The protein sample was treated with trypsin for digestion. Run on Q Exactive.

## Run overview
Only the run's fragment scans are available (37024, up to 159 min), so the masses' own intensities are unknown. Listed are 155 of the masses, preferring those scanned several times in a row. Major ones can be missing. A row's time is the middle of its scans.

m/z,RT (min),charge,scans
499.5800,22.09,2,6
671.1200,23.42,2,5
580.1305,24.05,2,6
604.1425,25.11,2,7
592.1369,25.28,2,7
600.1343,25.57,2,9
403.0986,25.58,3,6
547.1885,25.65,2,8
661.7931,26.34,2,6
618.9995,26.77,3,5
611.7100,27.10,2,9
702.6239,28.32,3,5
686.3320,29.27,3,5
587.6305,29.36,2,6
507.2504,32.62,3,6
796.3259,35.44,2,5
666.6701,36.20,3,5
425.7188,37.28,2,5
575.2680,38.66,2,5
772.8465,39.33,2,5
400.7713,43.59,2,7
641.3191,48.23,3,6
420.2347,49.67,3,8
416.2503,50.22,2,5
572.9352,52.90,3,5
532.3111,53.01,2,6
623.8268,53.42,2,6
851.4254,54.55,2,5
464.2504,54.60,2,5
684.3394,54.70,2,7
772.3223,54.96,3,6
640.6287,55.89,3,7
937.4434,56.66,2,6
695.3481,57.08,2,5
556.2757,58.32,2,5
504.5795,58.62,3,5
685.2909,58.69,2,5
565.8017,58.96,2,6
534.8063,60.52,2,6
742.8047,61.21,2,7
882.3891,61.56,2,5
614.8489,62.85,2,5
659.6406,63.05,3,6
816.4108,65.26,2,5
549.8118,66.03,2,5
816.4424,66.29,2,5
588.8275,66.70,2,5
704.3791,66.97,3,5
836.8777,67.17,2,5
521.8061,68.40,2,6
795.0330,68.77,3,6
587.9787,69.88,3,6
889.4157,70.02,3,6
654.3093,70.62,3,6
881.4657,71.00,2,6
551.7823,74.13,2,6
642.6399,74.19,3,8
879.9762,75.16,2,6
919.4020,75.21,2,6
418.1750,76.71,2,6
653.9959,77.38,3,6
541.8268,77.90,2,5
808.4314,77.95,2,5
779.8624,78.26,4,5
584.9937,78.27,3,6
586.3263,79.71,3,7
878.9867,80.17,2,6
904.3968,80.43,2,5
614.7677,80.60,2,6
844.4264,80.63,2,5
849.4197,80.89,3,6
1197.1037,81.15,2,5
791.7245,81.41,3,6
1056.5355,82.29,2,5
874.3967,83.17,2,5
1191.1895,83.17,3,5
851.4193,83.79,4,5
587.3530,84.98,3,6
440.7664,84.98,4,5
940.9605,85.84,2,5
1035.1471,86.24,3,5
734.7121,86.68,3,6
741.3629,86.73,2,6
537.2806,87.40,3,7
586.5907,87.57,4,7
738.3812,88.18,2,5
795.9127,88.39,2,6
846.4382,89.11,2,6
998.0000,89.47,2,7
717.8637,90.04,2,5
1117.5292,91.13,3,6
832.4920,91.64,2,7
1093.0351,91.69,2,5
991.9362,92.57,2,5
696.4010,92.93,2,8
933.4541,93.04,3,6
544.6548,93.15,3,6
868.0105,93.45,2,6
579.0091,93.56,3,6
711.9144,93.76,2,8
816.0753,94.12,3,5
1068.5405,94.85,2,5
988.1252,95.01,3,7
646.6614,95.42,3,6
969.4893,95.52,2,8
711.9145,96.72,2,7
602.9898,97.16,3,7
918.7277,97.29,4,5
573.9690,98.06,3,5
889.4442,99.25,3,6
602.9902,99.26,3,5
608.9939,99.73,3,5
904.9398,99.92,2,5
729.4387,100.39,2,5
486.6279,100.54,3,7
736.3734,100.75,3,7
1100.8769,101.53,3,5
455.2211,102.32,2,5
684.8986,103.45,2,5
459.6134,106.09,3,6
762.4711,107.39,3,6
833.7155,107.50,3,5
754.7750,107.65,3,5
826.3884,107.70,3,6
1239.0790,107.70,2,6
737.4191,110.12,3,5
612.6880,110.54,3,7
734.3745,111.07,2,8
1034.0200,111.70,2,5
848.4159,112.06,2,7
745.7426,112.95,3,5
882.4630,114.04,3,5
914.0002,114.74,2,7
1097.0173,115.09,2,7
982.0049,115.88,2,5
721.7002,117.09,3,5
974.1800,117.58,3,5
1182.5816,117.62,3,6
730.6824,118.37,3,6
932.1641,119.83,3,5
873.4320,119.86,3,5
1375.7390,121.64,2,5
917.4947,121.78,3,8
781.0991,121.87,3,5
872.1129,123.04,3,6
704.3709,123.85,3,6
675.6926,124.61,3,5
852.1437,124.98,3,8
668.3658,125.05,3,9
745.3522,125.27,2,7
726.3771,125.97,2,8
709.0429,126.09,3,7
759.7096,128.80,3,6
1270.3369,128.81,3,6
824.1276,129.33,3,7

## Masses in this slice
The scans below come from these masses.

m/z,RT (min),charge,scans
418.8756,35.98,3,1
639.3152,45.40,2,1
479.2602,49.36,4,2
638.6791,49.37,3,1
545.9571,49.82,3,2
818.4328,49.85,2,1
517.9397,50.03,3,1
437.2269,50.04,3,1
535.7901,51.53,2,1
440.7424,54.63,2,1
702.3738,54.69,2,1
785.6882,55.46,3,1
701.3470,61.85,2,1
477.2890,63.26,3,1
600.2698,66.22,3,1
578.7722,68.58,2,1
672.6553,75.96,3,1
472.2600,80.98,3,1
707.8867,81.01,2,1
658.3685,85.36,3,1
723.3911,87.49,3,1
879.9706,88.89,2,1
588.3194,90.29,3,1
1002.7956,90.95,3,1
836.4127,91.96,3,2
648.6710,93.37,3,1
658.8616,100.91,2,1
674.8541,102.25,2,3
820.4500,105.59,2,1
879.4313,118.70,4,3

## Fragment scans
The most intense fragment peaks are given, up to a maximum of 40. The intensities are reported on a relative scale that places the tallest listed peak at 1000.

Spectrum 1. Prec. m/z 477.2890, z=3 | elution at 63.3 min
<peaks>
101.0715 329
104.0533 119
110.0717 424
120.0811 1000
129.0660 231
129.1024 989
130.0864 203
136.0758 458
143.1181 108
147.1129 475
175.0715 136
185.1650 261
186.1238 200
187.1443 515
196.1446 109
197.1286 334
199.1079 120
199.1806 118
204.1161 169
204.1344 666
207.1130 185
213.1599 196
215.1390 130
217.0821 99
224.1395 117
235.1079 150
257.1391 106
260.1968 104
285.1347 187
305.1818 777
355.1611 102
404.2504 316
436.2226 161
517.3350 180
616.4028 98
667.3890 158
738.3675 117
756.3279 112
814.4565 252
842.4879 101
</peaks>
Peptide call: AGVSRPVFVIVTGK
Probability correct: 99%
Fragment matches: 101.07 a2+; 120.08 imm(F); 129.07 b2+; 129.10 y1-H2O+; 130.09 y1-NH3+; 147.11 y1+; 185.17 VI-CO internal; 186.12 y2-H2O+; 197.13 PV internal; 204.13 y2+; 213.16 VI internal; 305.18 y3+; 404.25 y4+; 517.34 y5+; 616.40 y6+; 667.39 b7+; 814.46 b8+

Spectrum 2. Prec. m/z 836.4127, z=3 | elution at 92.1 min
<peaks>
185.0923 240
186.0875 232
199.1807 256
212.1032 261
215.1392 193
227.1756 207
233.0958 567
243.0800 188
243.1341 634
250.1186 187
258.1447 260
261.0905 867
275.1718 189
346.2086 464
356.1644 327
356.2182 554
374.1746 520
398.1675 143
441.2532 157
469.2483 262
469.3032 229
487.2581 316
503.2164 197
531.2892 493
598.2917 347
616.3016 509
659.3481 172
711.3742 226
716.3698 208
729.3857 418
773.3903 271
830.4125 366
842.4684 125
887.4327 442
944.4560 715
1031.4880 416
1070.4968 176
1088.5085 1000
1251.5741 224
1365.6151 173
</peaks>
Peptide call: EMIIELIAGTANYGSGGGGGQGQAQK
Probability correct: 99%
Fragment matches: 186.09 AN internal; 199.18 II-CO internal; 215.14 IE-CO internal; 227.18 II internal; 233.10 a2+; 243.08 b2-H2O+; 243.13 IE internal; 258.14 y2-NH3+; 261.09 b2+; 275.17 y2+; 346.21 y3+; 356.16 b3-H2O+; 356.22 IIE internal; 374.17 b3+; 469.25 b4-H2O+; 469.30 IIEL internal; 487.26 b4+; 531.29 y5+; 598.29 b5-H2O+; 616.30 b5+; 659.35 y6+; 711.37 b6-H2O+; 716.37 y7+; 729.39 b6+; 773.39 y8+; 830.41 y9+; 842.47 b7+; 887.43 y10+; 944.46 y11+; 1031.49 y12+; 1070.50 y13-H2O+; 1088.51 y13+; 1251.57 y14+; 1365.62 y15+

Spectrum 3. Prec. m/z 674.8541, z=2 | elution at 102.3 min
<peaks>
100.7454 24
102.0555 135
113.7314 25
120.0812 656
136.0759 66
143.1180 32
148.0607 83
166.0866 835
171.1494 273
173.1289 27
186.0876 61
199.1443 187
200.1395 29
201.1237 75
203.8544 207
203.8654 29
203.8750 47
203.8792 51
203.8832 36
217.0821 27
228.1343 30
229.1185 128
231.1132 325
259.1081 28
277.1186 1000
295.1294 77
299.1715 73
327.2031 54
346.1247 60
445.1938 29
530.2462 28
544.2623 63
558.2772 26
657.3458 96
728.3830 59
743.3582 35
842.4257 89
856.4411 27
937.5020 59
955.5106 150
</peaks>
Peptide call: VVTDELANLVEF
Probability correct: 99%
Fragment matches: 102.06 imm(E); 120.08 imm(F); 166.09 y1+; 171.15 a2+; 173.13 VT-CO internal; 186.09 AN internal; 199.14 b2+; 200.14 NL-CO internal; 201.12 VT internal; 217.08 TD internal; 228.13 NL internal; 229.12 VE internal; 277.12 y2-H2O+; 295.13 y2+; 299.17 LAN internal; 327.20 NLV internal; 346.12 TDE internal; 445.19 VTDE internal; 544.26 b5+; 657.35 b6+; 728.38 b7+; 842.43 b8+; 937.50 b9-H2O+; 955.51 b9+

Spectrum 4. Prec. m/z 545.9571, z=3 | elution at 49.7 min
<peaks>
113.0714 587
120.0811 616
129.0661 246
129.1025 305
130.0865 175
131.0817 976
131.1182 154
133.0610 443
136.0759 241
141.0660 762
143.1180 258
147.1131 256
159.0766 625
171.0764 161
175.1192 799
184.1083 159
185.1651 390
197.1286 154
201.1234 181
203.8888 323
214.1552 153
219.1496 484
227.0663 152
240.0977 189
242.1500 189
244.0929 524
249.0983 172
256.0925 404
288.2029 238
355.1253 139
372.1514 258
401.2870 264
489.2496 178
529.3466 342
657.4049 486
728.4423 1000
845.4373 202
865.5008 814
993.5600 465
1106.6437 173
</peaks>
Peptide call: GTDQQIQHAQQLIR
Probability correct: 99%
Fragment matches: 131.08 a2+; 141.07 b2-H2O+; 159.08 b2+; 175.12 y1+; 214.16 QI-CO internal; 242.15 QI internal; 244.09 DQ internal; 256.09 b3-H2O+; 288.20 y2+; 372.15 DQQ internal; 401.29 y3+; 529.35 y4+; 657.40 y5+; 728.44 y6+; 865.50 y7+; 993.56 y8+; 1106.64 y9+

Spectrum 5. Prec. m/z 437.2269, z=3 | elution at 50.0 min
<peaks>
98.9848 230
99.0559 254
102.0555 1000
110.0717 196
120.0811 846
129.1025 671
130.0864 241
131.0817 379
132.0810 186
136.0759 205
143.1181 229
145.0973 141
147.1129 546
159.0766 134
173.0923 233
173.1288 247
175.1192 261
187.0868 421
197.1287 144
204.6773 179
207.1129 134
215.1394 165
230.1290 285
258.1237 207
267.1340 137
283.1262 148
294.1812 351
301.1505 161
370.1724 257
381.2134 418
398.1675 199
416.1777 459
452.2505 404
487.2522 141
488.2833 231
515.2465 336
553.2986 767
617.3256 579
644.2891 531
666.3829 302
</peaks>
Peptide call: KGDDVEITASFK
Probability correct: 75%
Fragment matches: 102.06 imm(E); 120.08 imm(F); 129.10 y1-H2O+; 130.09 y1-NH3+; 131.08 AS-CO internal; 145.10 TA-CO internal; 147.11 y1+; 159.08 AS internal; 173.09 TA internal; 197.13 IT-H2O internal; 215.14 IT internal; 258.12 b5++; 294.18 y2+; 301.15 b3+; 381.21 y3+; 398.17 b4-H2O+; 416.18 b4+; 452.25 y4+; 487.25 a5+; 515.25 b5+; 553.30 y5+; 644.29 b6+; 666.38 y6+

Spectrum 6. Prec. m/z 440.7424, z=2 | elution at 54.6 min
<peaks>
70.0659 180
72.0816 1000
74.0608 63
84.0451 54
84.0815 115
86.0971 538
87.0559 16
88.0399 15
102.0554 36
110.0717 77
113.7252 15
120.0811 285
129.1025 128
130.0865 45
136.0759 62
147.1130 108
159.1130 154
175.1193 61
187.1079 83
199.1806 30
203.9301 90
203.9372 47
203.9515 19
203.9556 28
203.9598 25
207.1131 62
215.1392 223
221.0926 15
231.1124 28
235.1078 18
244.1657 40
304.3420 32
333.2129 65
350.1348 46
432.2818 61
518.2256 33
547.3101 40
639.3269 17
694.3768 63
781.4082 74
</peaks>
Peptide call: VSFDVSVK
Probability correct: 99%
Fragment matches: 72.08 imm(V); 84.08 imm(K-NH3); 88.04 imm(D); 120.08 imm(F); 129.10 y1-H2O+; 130.09 y1-NH3+; 147.11 y1+; 159.11 a2+; 187.11 b2+; 207.11 SF-CO internal; 235.11 SF internal; 333.21 y3+; 350.13 SFD internal; 432.28 y4+; 547.31 y5+; 694.38 y6+; 781.41 y7+

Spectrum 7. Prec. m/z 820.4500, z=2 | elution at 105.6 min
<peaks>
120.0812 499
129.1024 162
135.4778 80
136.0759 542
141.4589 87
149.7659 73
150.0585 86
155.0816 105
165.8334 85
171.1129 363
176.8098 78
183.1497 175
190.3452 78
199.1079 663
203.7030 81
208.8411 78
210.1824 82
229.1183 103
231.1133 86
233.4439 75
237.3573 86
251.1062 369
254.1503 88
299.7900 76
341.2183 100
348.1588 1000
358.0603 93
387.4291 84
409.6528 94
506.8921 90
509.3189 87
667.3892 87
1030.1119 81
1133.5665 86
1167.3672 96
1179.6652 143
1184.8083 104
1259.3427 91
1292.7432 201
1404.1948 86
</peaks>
Peptide call: unassigned

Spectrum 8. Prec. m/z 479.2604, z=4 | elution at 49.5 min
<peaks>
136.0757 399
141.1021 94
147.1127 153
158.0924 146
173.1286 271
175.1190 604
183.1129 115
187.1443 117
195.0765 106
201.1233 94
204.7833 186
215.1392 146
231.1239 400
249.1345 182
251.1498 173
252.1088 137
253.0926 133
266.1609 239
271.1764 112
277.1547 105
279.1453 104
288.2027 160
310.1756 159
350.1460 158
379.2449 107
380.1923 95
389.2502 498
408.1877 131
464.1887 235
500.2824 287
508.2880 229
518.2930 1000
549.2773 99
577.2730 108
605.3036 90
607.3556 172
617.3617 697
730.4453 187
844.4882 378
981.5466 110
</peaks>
Peptide call: KHLEVNPDHNIVETLR
Probability correct: 99%
Fragment matches: 158.09 y1-NH3+; 175.12 y1+; 187.14 TL-CO internal; 215.14 TL internal; 249.13 b2-NH3+; 251.15 HL internal; 252.11 HN internal; 253.09 DH internal; 266.16 b2+; 271.18 y2-NH3+; 288.20 y2+; 350.15 PDH internal; 379.24 b3+; 380.19 HLE internal; 389.25 y3+; 464.19 NPDH internal; 500.28 y4-H2O+; 508.29 b4+; 518.29 y4+; 577.27 PDHNI internal; 607.36 b5+; 617.36 y5+; 730.45 y6+; 844.49 y7+; 981.55 y8+

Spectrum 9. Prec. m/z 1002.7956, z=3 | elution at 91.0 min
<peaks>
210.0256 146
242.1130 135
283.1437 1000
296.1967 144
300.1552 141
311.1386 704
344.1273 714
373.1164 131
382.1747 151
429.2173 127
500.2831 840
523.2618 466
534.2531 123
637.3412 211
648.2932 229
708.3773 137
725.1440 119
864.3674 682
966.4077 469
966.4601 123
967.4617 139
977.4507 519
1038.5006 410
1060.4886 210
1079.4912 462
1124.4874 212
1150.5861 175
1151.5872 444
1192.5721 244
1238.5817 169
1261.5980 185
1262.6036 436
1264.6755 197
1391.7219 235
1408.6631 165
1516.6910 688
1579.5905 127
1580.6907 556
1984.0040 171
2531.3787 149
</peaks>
Peptide call: no confident match

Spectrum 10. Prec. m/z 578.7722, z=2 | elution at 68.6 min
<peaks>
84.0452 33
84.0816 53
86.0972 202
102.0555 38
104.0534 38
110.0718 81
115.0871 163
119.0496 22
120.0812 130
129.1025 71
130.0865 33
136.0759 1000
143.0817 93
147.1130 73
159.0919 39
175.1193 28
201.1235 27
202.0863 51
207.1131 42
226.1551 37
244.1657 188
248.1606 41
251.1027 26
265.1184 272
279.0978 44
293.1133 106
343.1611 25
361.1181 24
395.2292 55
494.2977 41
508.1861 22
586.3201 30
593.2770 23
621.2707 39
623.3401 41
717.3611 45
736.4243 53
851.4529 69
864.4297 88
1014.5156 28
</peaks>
Peptide call: YEFMDNLPK
Probability correct: 99%
Fragment matches: 84.05 imm(E-H2O); 84.08 imm(K-NH3); 86.10 imm(L/I); 102.06 imm(E); 104.05 imm(M); 120.08 imm(F); 129.10 y1-H2O+; 130.09 y1-NH3+; 136.08 imm(Y); 147.11 y1+; 226.16 y2-H2O+; 244.17 y2+; 265.12 a2+; 293.11 b2+; 343.16 DNL internal; 361.12 MDN internal; 508.19 FMDN internal; 586.32 y5+; 717.36 y6+; 864.43 y7+
Probable second peptide in the scan: AAYDIEVFTK [z=2] - 143.08 b2+; 248.16 y2+; 395.23 y3+; 494.30 y4+; 623.34 y5+; 736.42 y6+; 851.45 y7+; 1014.52 y8+

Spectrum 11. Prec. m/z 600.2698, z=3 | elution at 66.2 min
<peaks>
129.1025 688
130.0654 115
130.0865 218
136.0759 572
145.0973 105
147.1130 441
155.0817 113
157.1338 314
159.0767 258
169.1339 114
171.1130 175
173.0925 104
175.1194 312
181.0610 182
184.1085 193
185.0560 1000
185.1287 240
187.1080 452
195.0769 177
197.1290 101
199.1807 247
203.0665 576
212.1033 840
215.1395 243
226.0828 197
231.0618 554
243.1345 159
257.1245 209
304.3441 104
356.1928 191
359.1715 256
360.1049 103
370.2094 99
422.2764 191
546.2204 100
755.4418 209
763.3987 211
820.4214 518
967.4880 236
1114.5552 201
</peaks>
Peptide call: DDENPNFFGPEDFKK
Probability correct: 99%
Fragment matches: 129.10 y1-H2O+; 130.09 y1-NH3+; 147.11 y1+; 203.07 a2+; 231.06 b2+; 359.17 PNF internal; 360.10 b3+; 422.28 y3+; 763.40 y6+; 820.42 y7+; 967.49 y8+; 1114.56 y9+

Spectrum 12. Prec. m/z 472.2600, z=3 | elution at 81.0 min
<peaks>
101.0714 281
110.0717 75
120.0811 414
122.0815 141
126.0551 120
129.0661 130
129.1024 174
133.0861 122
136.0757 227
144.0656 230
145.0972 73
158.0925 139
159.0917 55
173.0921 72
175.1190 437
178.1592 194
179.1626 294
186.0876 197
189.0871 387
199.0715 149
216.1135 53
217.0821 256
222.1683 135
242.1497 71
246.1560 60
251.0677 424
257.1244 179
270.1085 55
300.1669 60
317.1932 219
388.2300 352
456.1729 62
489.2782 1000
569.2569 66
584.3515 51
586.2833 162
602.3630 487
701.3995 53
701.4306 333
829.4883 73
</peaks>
Peptide call: DTANALQVLTAAAR
Probability correct: 99%
Fragment matches: 101.07 imm(Q); 145.10 TA-CO internal; 158.09 y1-NH3+; 173.09 TA internal; 175.12 y1+; 186.09 AN internal; 189.09 a2+; 199.07 b2-H2O+; 217.08 b2+; 242.15 LQ internal; 246.16 y2+; 257.12 ANA internal; 270.11 b3-H2O+; 300.17 y3-NH3+; 317.19 y3+; 388.23 y4+; 456.17 b5-NH3+; 489.28 y5+; 569.26 b6-NH3+; 584.35 y6-H2O+; 586.28 b6+; 602.36 y6+; 701.43 y7+; 829.49 y8+

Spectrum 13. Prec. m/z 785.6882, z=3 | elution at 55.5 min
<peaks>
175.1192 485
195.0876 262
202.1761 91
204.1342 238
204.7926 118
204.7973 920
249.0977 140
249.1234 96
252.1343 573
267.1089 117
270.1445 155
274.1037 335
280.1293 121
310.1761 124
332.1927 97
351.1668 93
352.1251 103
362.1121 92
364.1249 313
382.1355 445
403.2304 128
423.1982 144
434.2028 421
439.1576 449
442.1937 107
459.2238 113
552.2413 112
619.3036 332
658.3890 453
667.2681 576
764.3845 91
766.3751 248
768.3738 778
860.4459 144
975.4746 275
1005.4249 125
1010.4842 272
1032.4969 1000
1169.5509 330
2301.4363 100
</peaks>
Peptide call: DEHGIDPTGTYHGDSDLQLER
Probability correct: 99%
Fragment matches: 175.12 y1+; 195.09 HG internal; 249.10 EH-H2O internal; 267.11 EH internal; 364.12 b3-H2O+; 382.14 b3+; 423.20 HGID internal; 439.16 b4+; 552.24 b5+; 658.39 y5+; 667.27 b6+; 860.45 y7+; 975.47 y8+; 1005.42 b10-H2O+; 1032.50 y9+; 1169.55 y10+

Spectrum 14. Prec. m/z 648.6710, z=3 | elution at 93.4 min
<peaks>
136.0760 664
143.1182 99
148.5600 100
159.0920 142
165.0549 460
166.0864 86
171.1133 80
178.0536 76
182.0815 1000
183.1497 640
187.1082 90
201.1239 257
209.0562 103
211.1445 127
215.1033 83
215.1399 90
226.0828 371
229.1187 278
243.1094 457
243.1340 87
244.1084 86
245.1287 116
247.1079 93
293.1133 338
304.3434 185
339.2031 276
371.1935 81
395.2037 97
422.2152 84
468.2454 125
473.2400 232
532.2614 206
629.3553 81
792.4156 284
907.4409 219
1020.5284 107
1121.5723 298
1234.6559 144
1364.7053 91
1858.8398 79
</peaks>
Peptide call: NQPIQELTLDFIHGYR
Probability correct: 99%
Fragment matches: 136.08 imm(Y); 226.08 b2-NH3+; 243.11 b2+; 339.20 QPI internal; 371.19 IQE internal; 395.20 y3+; 468.25 PIQE internal; 532.26 y4+; 792.42 y6+; 907.44 y7+; 1020.53 y8+; 1121.57 y9+; 1234.66 y10+

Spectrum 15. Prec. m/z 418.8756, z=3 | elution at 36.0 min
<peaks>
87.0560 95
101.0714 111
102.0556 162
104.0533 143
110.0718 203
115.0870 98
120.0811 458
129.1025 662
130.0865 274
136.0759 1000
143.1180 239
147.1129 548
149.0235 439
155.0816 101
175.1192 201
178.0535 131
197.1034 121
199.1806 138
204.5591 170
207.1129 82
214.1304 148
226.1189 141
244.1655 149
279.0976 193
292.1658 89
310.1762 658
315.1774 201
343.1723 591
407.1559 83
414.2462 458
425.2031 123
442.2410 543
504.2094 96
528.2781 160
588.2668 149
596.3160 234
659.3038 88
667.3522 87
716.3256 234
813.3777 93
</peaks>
Peptide call: GREVPGAYDYK
Probability correct: 99%
Fragment matches: 102.06 imm(E); 129.10 y1-H2O+; 130.09 y1-NH3+; 136.08 imm(Y); 147.11 y1+; 155.08 PG internal; 197.10 b2-NH3+; 214.13 b2+; 226.12 PGA internal; 279.10 YD internal; 292.17 y2-H2O+; 310.18 y2+; 315.18 a3+; 343.17 b3+; 407.16 GAYD internal; 414.25 a4+; 425.20 y3+; 442.24 b4+; 504.21 PGAYD internal; 588.27 y4+; 596.32 b6+; 659.30 y5+; 667.35 b7+; 716.33 y6+; 813.38 y7+

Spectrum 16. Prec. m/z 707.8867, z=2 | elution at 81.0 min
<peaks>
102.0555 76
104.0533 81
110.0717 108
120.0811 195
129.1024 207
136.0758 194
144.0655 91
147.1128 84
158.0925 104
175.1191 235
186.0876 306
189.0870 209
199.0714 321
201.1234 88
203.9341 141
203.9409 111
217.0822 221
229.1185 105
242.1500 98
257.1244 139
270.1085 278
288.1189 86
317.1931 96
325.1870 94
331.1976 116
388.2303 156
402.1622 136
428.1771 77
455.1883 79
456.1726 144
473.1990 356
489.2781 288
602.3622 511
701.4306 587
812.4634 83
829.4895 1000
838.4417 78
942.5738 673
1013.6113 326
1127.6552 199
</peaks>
The same neutral mass as scan 12, at another charge and at about the same time. The peaks in common include scan 12's b2+, y1+, y3+, y4+, y5+, y6+, y7+ and y8+.
Peptide call: DTANALQVLTAAAR
Probability correct: 99%
Fragment matches: 158.09 y1-NH3+; 175.12 y1+; 186.09 AN internal; 189.09 a2+; 199.07 b2-H2O+; 217.08 b2+; 242.15 LQ internal; 257.12 ANA internal; 270.11 b3-H2O+; 288.12 b3+; 317.19 y3+; 388.23 y4+; 402.16 b4+; 455.19 b5-H2O+; 456.17 b5-NH3+; 473.20 b5+; 489.28 y5+; 602.36 y6+; 701.43 y7+; 812.46 y8-NH3+; 829.49 y8+; 942.57 y9+; 1013.61 y10+; 1127.66 y11+

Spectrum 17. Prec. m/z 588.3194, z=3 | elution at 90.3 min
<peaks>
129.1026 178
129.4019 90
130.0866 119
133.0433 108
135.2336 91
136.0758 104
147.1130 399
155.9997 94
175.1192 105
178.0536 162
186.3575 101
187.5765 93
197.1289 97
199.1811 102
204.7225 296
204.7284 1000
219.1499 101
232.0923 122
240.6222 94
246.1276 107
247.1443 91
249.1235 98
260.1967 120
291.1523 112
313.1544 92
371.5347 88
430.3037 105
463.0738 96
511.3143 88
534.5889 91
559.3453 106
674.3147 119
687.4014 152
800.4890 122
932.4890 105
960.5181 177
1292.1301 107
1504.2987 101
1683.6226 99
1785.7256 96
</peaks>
Peptide call: FVNESILC(cam)LQEGILK
Probability correct: 99%
Fragment matches: 129.10 y1-H2O+; 130.09 y1-NH3+; 133.04 imm(C(cam)); 147.11 y1+; 219.15 a2+; 247.14 b2+; 260.20 y2+; 430.30 y4+; 559.35 y5+; 687.40 y6+; 800.49 y7+; 960.52 y8+

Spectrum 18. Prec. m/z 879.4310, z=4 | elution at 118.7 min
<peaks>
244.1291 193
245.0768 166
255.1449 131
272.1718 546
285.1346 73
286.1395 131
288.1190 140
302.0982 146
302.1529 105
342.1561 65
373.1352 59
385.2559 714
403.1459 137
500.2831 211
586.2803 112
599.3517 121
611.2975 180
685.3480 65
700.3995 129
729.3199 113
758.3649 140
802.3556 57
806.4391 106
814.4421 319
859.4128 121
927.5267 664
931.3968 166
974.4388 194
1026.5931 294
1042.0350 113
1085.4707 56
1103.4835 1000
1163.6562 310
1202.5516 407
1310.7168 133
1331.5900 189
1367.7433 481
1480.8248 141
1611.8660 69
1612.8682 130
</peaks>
Peptide call: not identified

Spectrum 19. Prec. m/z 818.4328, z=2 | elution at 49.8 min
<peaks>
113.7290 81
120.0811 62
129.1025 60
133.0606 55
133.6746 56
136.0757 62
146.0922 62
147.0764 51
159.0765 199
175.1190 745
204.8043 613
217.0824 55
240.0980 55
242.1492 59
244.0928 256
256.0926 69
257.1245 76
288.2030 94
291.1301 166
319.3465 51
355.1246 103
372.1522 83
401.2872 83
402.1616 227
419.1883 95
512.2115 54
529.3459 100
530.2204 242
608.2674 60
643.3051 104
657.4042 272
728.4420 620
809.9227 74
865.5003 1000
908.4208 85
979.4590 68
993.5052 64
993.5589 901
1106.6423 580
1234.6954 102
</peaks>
Same neutral mass as scan 4, at another charge and at about the same time. The peaks in common include that scan's y2+, y3+, y4+, y5+, y6+, y7+, y8+ and y9+.
Peptide call: GTDQQIQHAQQLIR
Probability correct: 99%
Fragment matches: 159.08 b2+; 175.12 y1+; 217.08 TD internal; 242.15 QI internal; 244.09 DQ internal; 256.09 b3-H2O+; 257.12 QQ internal; 288.20 y2+; 372.15 DQQ internal; 401.29 y3+; 402.16 b4+; 512.21 b5-H2O+; 529.35 y4+; 530.22 b5+; 643.31 b6+; 657.40 y5+; 728.44 y6+; 809.92 precursor-NH3++; 865.50 y7+; 908.42 b8+; 979.46 b9+; 993.56 y8+; 1106.64 y9+; 1234.70 y10+

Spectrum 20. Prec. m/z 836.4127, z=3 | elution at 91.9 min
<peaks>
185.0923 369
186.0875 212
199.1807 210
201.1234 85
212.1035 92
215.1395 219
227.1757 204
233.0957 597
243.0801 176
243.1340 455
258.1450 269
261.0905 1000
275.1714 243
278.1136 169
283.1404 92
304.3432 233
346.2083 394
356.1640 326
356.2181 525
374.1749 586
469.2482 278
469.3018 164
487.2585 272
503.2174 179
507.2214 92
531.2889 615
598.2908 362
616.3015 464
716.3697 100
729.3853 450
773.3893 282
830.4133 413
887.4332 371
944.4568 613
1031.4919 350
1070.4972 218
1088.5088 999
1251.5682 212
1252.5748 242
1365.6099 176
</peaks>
Same precursor as scan 2 and at about the same time. Recurring here: scan 2's y8+, y9+, y10+, y11+, y12+, y13+, y14+ and y15+.
Peptide call: EMIIELIAGTANYGSGGGGGQGQAQK
Probability correct: 99%
Fragment matches: 186.09 AN internal; 199.18 II-CO internal; 215.14 IE-CO internal; 227.18 II internal; 233.10 a2+; 243.08 b2-H2O+; 243.13 IE internal; 258.15 y2-NH3+; 261.09 b2+; 275.17 y2+; 278.11 NY internal; 346.21 y3+; 356.16 b3-H2O+; 356.22 IIE internal; 374.17 b3+; 469.25 b4-H2O+; 469.30 IIEL internal; 487.26 b4+; 531.29 y5+; 598.29 b5-H2O+; 616.30 b5+; 716.37 y7+; 729.39 b6+; 773.39 y8+; 830.41 y9+; 887.43 y10+; 944.46 y11+; 1031.49 y12+; 1070.50 y13-H2O+; 1088.51 y13+; 1251.57 y14+; 1252.57 y14+ isotope; 1365.61 y15+

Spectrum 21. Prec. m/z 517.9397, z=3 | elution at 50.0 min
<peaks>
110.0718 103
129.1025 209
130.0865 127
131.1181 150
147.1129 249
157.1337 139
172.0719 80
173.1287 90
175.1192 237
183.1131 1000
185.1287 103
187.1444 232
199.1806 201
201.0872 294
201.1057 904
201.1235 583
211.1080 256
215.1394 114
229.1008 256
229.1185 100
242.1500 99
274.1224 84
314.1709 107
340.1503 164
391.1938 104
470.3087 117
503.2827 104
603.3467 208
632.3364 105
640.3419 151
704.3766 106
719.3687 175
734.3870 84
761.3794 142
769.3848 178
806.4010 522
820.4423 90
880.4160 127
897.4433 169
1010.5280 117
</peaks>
Peptide call: EVEALIQEHEQVK
Probability correct: 99%
Fragment matches: 110.07 imm(H); 129.10 y1-H2O+; 130.09 y1-NH3+; 147.11 y1+; 201.12 a2+; 211.11 b2-H2O+; 229.12 b2+; 314.17 EAL internal; 340.15 b3-H2O+; 503.28 y4+; 640.34 y5+; 769.38 y6+; 880.42 y7-NH3+; 897.44 y7+; 1010.53 y8+

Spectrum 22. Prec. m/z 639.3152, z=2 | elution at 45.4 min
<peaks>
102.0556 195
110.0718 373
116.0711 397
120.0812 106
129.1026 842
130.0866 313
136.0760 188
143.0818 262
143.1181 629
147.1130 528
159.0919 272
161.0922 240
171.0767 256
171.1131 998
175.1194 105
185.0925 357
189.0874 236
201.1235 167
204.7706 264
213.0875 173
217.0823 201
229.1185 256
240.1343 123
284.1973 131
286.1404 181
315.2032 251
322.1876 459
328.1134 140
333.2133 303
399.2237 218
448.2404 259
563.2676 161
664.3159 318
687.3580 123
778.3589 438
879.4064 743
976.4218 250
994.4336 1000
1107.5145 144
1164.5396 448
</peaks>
Peptide call: LGLDTNTDDSVK
Probability correct: 99%
Fragment matches: 129.10 y1-H2O+; 130.09 y1-NH3+; 143.12 a2+; 147.11 y1+; 171.11 b2+; 189.09 DT-CO internal; 201.12 LD-CO internal; 217.08 DT internal; 229.12 LD internal; 284.20 b3+; 286.14 GLD internal; 315.20 y3-H2O+; 333.21 y3+; 399.22 b4+; 448.24 y4+; 563.27 y5+; 664.32 y6+; 778.36 y7+; 879.41 y8+; 976.42 y9-H2O+; 994.43 y9+; 1107.51 y10+; 1164.54 y11+

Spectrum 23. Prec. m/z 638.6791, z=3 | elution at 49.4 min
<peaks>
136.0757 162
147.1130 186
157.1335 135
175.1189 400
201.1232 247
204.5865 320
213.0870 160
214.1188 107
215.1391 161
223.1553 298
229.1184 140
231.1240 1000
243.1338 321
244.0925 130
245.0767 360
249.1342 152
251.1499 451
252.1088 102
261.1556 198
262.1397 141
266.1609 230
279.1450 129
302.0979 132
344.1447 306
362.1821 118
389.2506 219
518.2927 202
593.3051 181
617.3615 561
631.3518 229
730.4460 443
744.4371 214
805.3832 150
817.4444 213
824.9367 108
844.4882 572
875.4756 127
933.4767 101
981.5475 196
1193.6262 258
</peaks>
The same neutral mass as scan 8, in a different charge state and at about the same time. Recurring here: that scan's b2+, y1+, y3+, y4+, y5+, y6+, y7+ and y8+.
Peptide call: KHLEVNPDHNIVETLR
Probability correct: 99%
Fragment matches: 175.12 y1+; 249.13 b2-NH3+; 266.16 b2+; 389.25 y3+; 518.29 y4+; 617.36 y5+; 730.45 y6+; 824.94 y14++; 844.49 y7+; 933.48 b8+; 981.55 y8+; 1193.63 y10+

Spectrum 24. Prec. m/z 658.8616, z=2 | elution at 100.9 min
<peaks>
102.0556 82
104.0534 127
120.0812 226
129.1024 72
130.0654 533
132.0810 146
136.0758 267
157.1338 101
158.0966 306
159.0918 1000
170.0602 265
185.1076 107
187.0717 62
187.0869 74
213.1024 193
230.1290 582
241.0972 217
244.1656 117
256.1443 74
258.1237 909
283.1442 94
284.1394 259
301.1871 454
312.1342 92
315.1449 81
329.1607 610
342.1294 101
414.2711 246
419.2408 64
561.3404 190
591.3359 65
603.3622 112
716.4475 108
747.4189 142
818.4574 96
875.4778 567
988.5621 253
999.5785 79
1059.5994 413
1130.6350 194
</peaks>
Peptide call: WAALGAWFLGPK
Probability correct: 99%
Fragment matches: 120.08 imm(F); 129.10 y1-H2O+; 159.09 imm(W); 230.13 a2+; 244.17 y2+; 258.12 b2+; 301.19 y3+; 315.14 GAW internal; 329.16 b3+; 414.27 y4+; 561.34 y5+; 747.42 y6+; 818.46 y7+; 875.48 y8+; 988.56 y9+; 1059.60 y10+; 1130.64 y11+

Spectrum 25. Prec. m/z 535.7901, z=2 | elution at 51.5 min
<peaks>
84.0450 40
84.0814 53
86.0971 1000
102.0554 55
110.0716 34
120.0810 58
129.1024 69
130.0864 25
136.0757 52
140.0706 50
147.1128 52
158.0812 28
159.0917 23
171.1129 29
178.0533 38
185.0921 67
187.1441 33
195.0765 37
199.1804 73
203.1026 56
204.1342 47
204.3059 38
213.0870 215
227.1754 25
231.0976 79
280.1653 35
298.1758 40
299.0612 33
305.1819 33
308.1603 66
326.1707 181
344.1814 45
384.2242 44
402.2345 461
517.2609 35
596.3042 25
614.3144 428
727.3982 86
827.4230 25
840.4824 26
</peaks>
Peptide call: ETIIPDPTGK
Probability correct: 99%
Fragment matches: 84.05 imm(E-H2O); 84.08 imm(K-NH3); 86.10 imm(L/I); 102.06 a1+; 129.10 y1-H2O+; 130.09 y1-NH3+; 147.11 y1+; 199.18 II-CO internal; 203.10 a2+; 204.13 y2+; 213.09 b2-H2O+; 227.18 II internal; 231.10 b2+; 305.18 y3+; 326.17 b3-H2O+; 344.18 b3+; 384.22 y4-H2O+; 402.23 y4+; 517.26 y5+; 596.30 y6-H2O+; 614.31 y6+; 727.40 y7+; 840.48 y8+

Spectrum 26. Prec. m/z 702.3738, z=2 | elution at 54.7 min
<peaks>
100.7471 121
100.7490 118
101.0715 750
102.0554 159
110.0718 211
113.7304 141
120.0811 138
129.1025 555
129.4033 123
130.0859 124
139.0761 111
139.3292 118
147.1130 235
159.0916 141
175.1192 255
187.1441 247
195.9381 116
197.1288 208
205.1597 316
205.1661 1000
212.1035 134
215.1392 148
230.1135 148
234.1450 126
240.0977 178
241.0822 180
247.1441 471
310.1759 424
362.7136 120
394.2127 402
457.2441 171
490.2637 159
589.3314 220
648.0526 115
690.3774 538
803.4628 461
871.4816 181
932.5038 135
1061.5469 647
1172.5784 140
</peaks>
Peptide call: ITQEELTVESVR
Probability correct: 99%
Fragment matches: 101.07 imm(Q); 102.06 imm(E); 175.12 y1+; 187.14 a2+; 197.13 b2-H2O+; 215.14 b2+; 490.26 y4+; 589.33 y5+; 690.38 y6+; 803.46 y7+; 932.50 y8+; 1061.55 y9+; 1172.58 y10-NH3+

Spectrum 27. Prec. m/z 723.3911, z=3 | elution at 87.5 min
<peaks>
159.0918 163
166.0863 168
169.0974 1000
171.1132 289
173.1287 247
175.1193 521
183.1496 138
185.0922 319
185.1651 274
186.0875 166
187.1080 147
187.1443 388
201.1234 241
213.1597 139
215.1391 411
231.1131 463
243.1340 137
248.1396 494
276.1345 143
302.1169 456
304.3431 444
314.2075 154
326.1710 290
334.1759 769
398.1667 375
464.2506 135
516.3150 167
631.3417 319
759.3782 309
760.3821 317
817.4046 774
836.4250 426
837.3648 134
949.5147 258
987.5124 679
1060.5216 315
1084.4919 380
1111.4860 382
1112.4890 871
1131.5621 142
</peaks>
Peptide call: VLTLGQGDVGQLGLGEDVLER
Probability correct: 90%
Fragment matches: 175.12 y1+; 185.17 a2+; 213.16 b2+; 314.21 b3+; 516.32 y4+; 631.34 y5+; 760.38 y6+; 817.40 y7+; 987.51 y9+

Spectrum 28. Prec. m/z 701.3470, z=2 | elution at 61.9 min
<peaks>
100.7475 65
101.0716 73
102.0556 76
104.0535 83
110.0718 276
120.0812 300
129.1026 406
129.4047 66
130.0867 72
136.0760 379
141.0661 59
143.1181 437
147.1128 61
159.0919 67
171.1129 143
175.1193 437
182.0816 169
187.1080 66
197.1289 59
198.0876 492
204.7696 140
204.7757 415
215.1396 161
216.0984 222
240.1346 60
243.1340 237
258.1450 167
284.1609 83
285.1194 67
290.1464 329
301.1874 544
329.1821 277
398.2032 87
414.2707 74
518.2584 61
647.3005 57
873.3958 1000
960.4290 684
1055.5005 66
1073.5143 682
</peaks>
Peptide call: ASGILSPEELDDR
Probability correct: 99%
Fragment matches: 102.06 imm(E); 141.07 b2-H2O+; 143.12 GI-CO internal; 171.11 GI internal; 175.12 y1+; 198.09 b3-H2O+; 215.14 EL-CO internal; 216.10 b3+; 240.13 SGI-H2O internal; 243.13 EL internal; 258.15 SGI internal; 290.15 y2+; 301.19 a4+; 329.18 b4+; 518.26 y4+; 647.30 y5+; 873.40 y7+; 960.43 y8+; 1055.50 y9-H2O+; 1073.51 y9+

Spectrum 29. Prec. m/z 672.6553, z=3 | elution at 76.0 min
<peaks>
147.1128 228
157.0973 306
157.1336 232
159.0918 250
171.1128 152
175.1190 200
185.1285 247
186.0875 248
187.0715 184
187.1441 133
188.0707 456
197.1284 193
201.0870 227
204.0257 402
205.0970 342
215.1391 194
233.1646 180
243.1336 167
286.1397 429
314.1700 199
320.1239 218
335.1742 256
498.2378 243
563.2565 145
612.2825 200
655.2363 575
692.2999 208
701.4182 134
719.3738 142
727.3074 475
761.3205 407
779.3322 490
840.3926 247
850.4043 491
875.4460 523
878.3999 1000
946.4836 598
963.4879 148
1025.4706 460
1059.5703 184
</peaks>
Peptide call: RNEYESVLGQIDNYGMK
Probability correct: 99%
Fragment matches: 147.11 y1+; 335.17 y3+; 498.24 y4+; 563.26 b4+; 612.28 y5+; 692.30 b5+; 727.31 y6+; 761.32 b6-H2O+; 779.33 b6+; 840.39 y7+; 850.40 a7+; 878.40 b7+; 1025.47 y9+
Probable second peptide in the scan: VGEIASELEELR [z=2] - 157.10 b2+; 175.12 y1+; 286.14 b3+; 875.45 y7+; 946.48 y8+; 1059.57 y9+

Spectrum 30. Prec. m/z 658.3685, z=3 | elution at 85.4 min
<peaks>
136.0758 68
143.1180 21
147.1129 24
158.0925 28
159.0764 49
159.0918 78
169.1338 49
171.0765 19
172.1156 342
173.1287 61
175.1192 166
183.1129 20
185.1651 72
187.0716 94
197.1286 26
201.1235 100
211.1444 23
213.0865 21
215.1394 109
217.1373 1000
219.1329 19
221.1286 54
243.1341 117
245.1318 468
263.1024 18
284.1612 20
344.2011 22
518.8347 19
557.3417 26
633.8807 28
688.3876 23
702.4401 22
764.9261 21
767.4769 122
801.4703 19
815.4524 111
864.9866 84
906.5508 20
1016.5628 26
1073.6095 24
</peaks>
Peptide call: MLVTFDTELRPLPVSVR
Probability correct: 99%
Fragment matches: 158.09 y1-NH3+; 169.13 PV-CO internal; 173.13 VT-CO internal; 175.12 y1+; 183.11 VT-H2O internal; 197.13 PV internal; 201.12 VT internal; 211.14 PL internal; 215.14 EL-CO internal; 217.14 a2+; 243.13 EL internal; 245.13 b2+; 263.10 FD internal; 284.16 PVS internal; 344.20 b3+; 518.83 y9++; 557.34 y5+; 633.88 y11++; 764.93 y13++; 767.48 y7+; 815.45 y14++; 864.99 y15++; 906.55 y8-NH3+

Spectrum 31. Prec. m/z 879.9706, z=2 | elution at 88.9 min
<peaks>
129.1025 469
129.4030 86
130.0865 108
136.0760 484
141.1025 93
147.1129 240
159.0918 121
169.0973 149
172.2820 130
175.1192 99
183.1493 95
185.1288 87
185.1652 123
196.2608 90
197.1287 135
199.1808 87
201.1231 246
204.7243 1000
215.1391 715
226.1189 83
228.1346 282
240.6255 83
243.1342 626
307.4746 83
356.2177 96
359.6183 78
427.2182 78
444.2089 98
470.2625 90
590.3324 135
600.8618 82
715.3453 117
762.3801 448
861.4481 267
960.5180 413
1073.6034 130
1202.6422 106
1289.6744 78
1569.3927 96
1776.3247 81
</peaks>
Peptide call: EILNSEIVVGDLCQVK
Probability correct: 99%
Fragment matches: 129.10 y1-H2O+; 130.09 y1-NH3+; 147.11 y1+; 215.14 a2+; 228.13 LN internal; 243.13 b2+; 356.22 b3+; 444.21 LNSE internal; 470.26 b4+; 590.33 y5+; 762.38 y7+; 861.45 y8+; 960.52 y9+; 1073.60 y10+; 1202.64 y11+; 1289.67 y12+

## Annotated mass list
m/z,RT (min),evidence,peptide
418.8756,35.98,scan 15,GREVPGAYDYK
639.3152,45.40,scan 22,LGLDTNTDDSVK
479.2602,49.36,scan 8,KHLEVNPDHNIVETLR
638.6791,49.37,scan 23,KHLEVNPDHNIVETLR
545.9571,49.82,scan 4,GTDQQIQHAQQLIR
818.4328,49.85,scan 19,GTDQQIQHAQQLIR
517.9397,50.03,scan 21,EVEALIQEHEQVK
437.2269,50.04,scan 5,KGDDVEITASFK (uncertain)
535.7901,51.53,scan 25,ETIIPDPTGK
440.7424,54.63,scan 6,VSFDVSVK
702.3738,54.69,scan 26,ITQEELTVESVR
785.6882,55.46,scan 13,DEHGIDPTGTYHGDSDLQLER
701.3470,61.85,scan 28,ASGILSPEELDDR
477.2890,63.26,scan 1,AGVSRPVFVIVTGK
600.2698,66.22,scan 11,DDENPNFFGPEDFKK
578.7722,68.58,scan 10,YEFMDNLPK
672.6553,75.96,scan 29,RNEYESVLGQIDNYGMK
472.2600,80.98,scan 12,DTANALQVLTAAAR
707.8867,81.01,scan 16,DTANALQVLTAAAR
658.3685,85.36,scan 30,MLVTFDTELRPLPVSVR
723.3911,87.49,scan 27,VLTLGQGDVGQLGLGEDVLER
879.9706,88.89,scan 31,EILNSEIVVGDLCQVK
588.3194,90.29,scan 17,FVNESILC(cam)LQEGILK
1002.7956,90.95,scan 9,unknown
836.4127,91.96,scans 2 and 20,EMIIELIAGTANYGSGGGGGQGQAQK
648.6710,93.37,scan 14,NQPIQELTLDFIHGYR
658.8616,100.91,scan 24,WAALGAWFLGPK
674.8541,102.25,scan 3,VVTDELANLVEF
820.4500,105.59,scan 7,unknown
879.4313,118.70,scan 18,unknown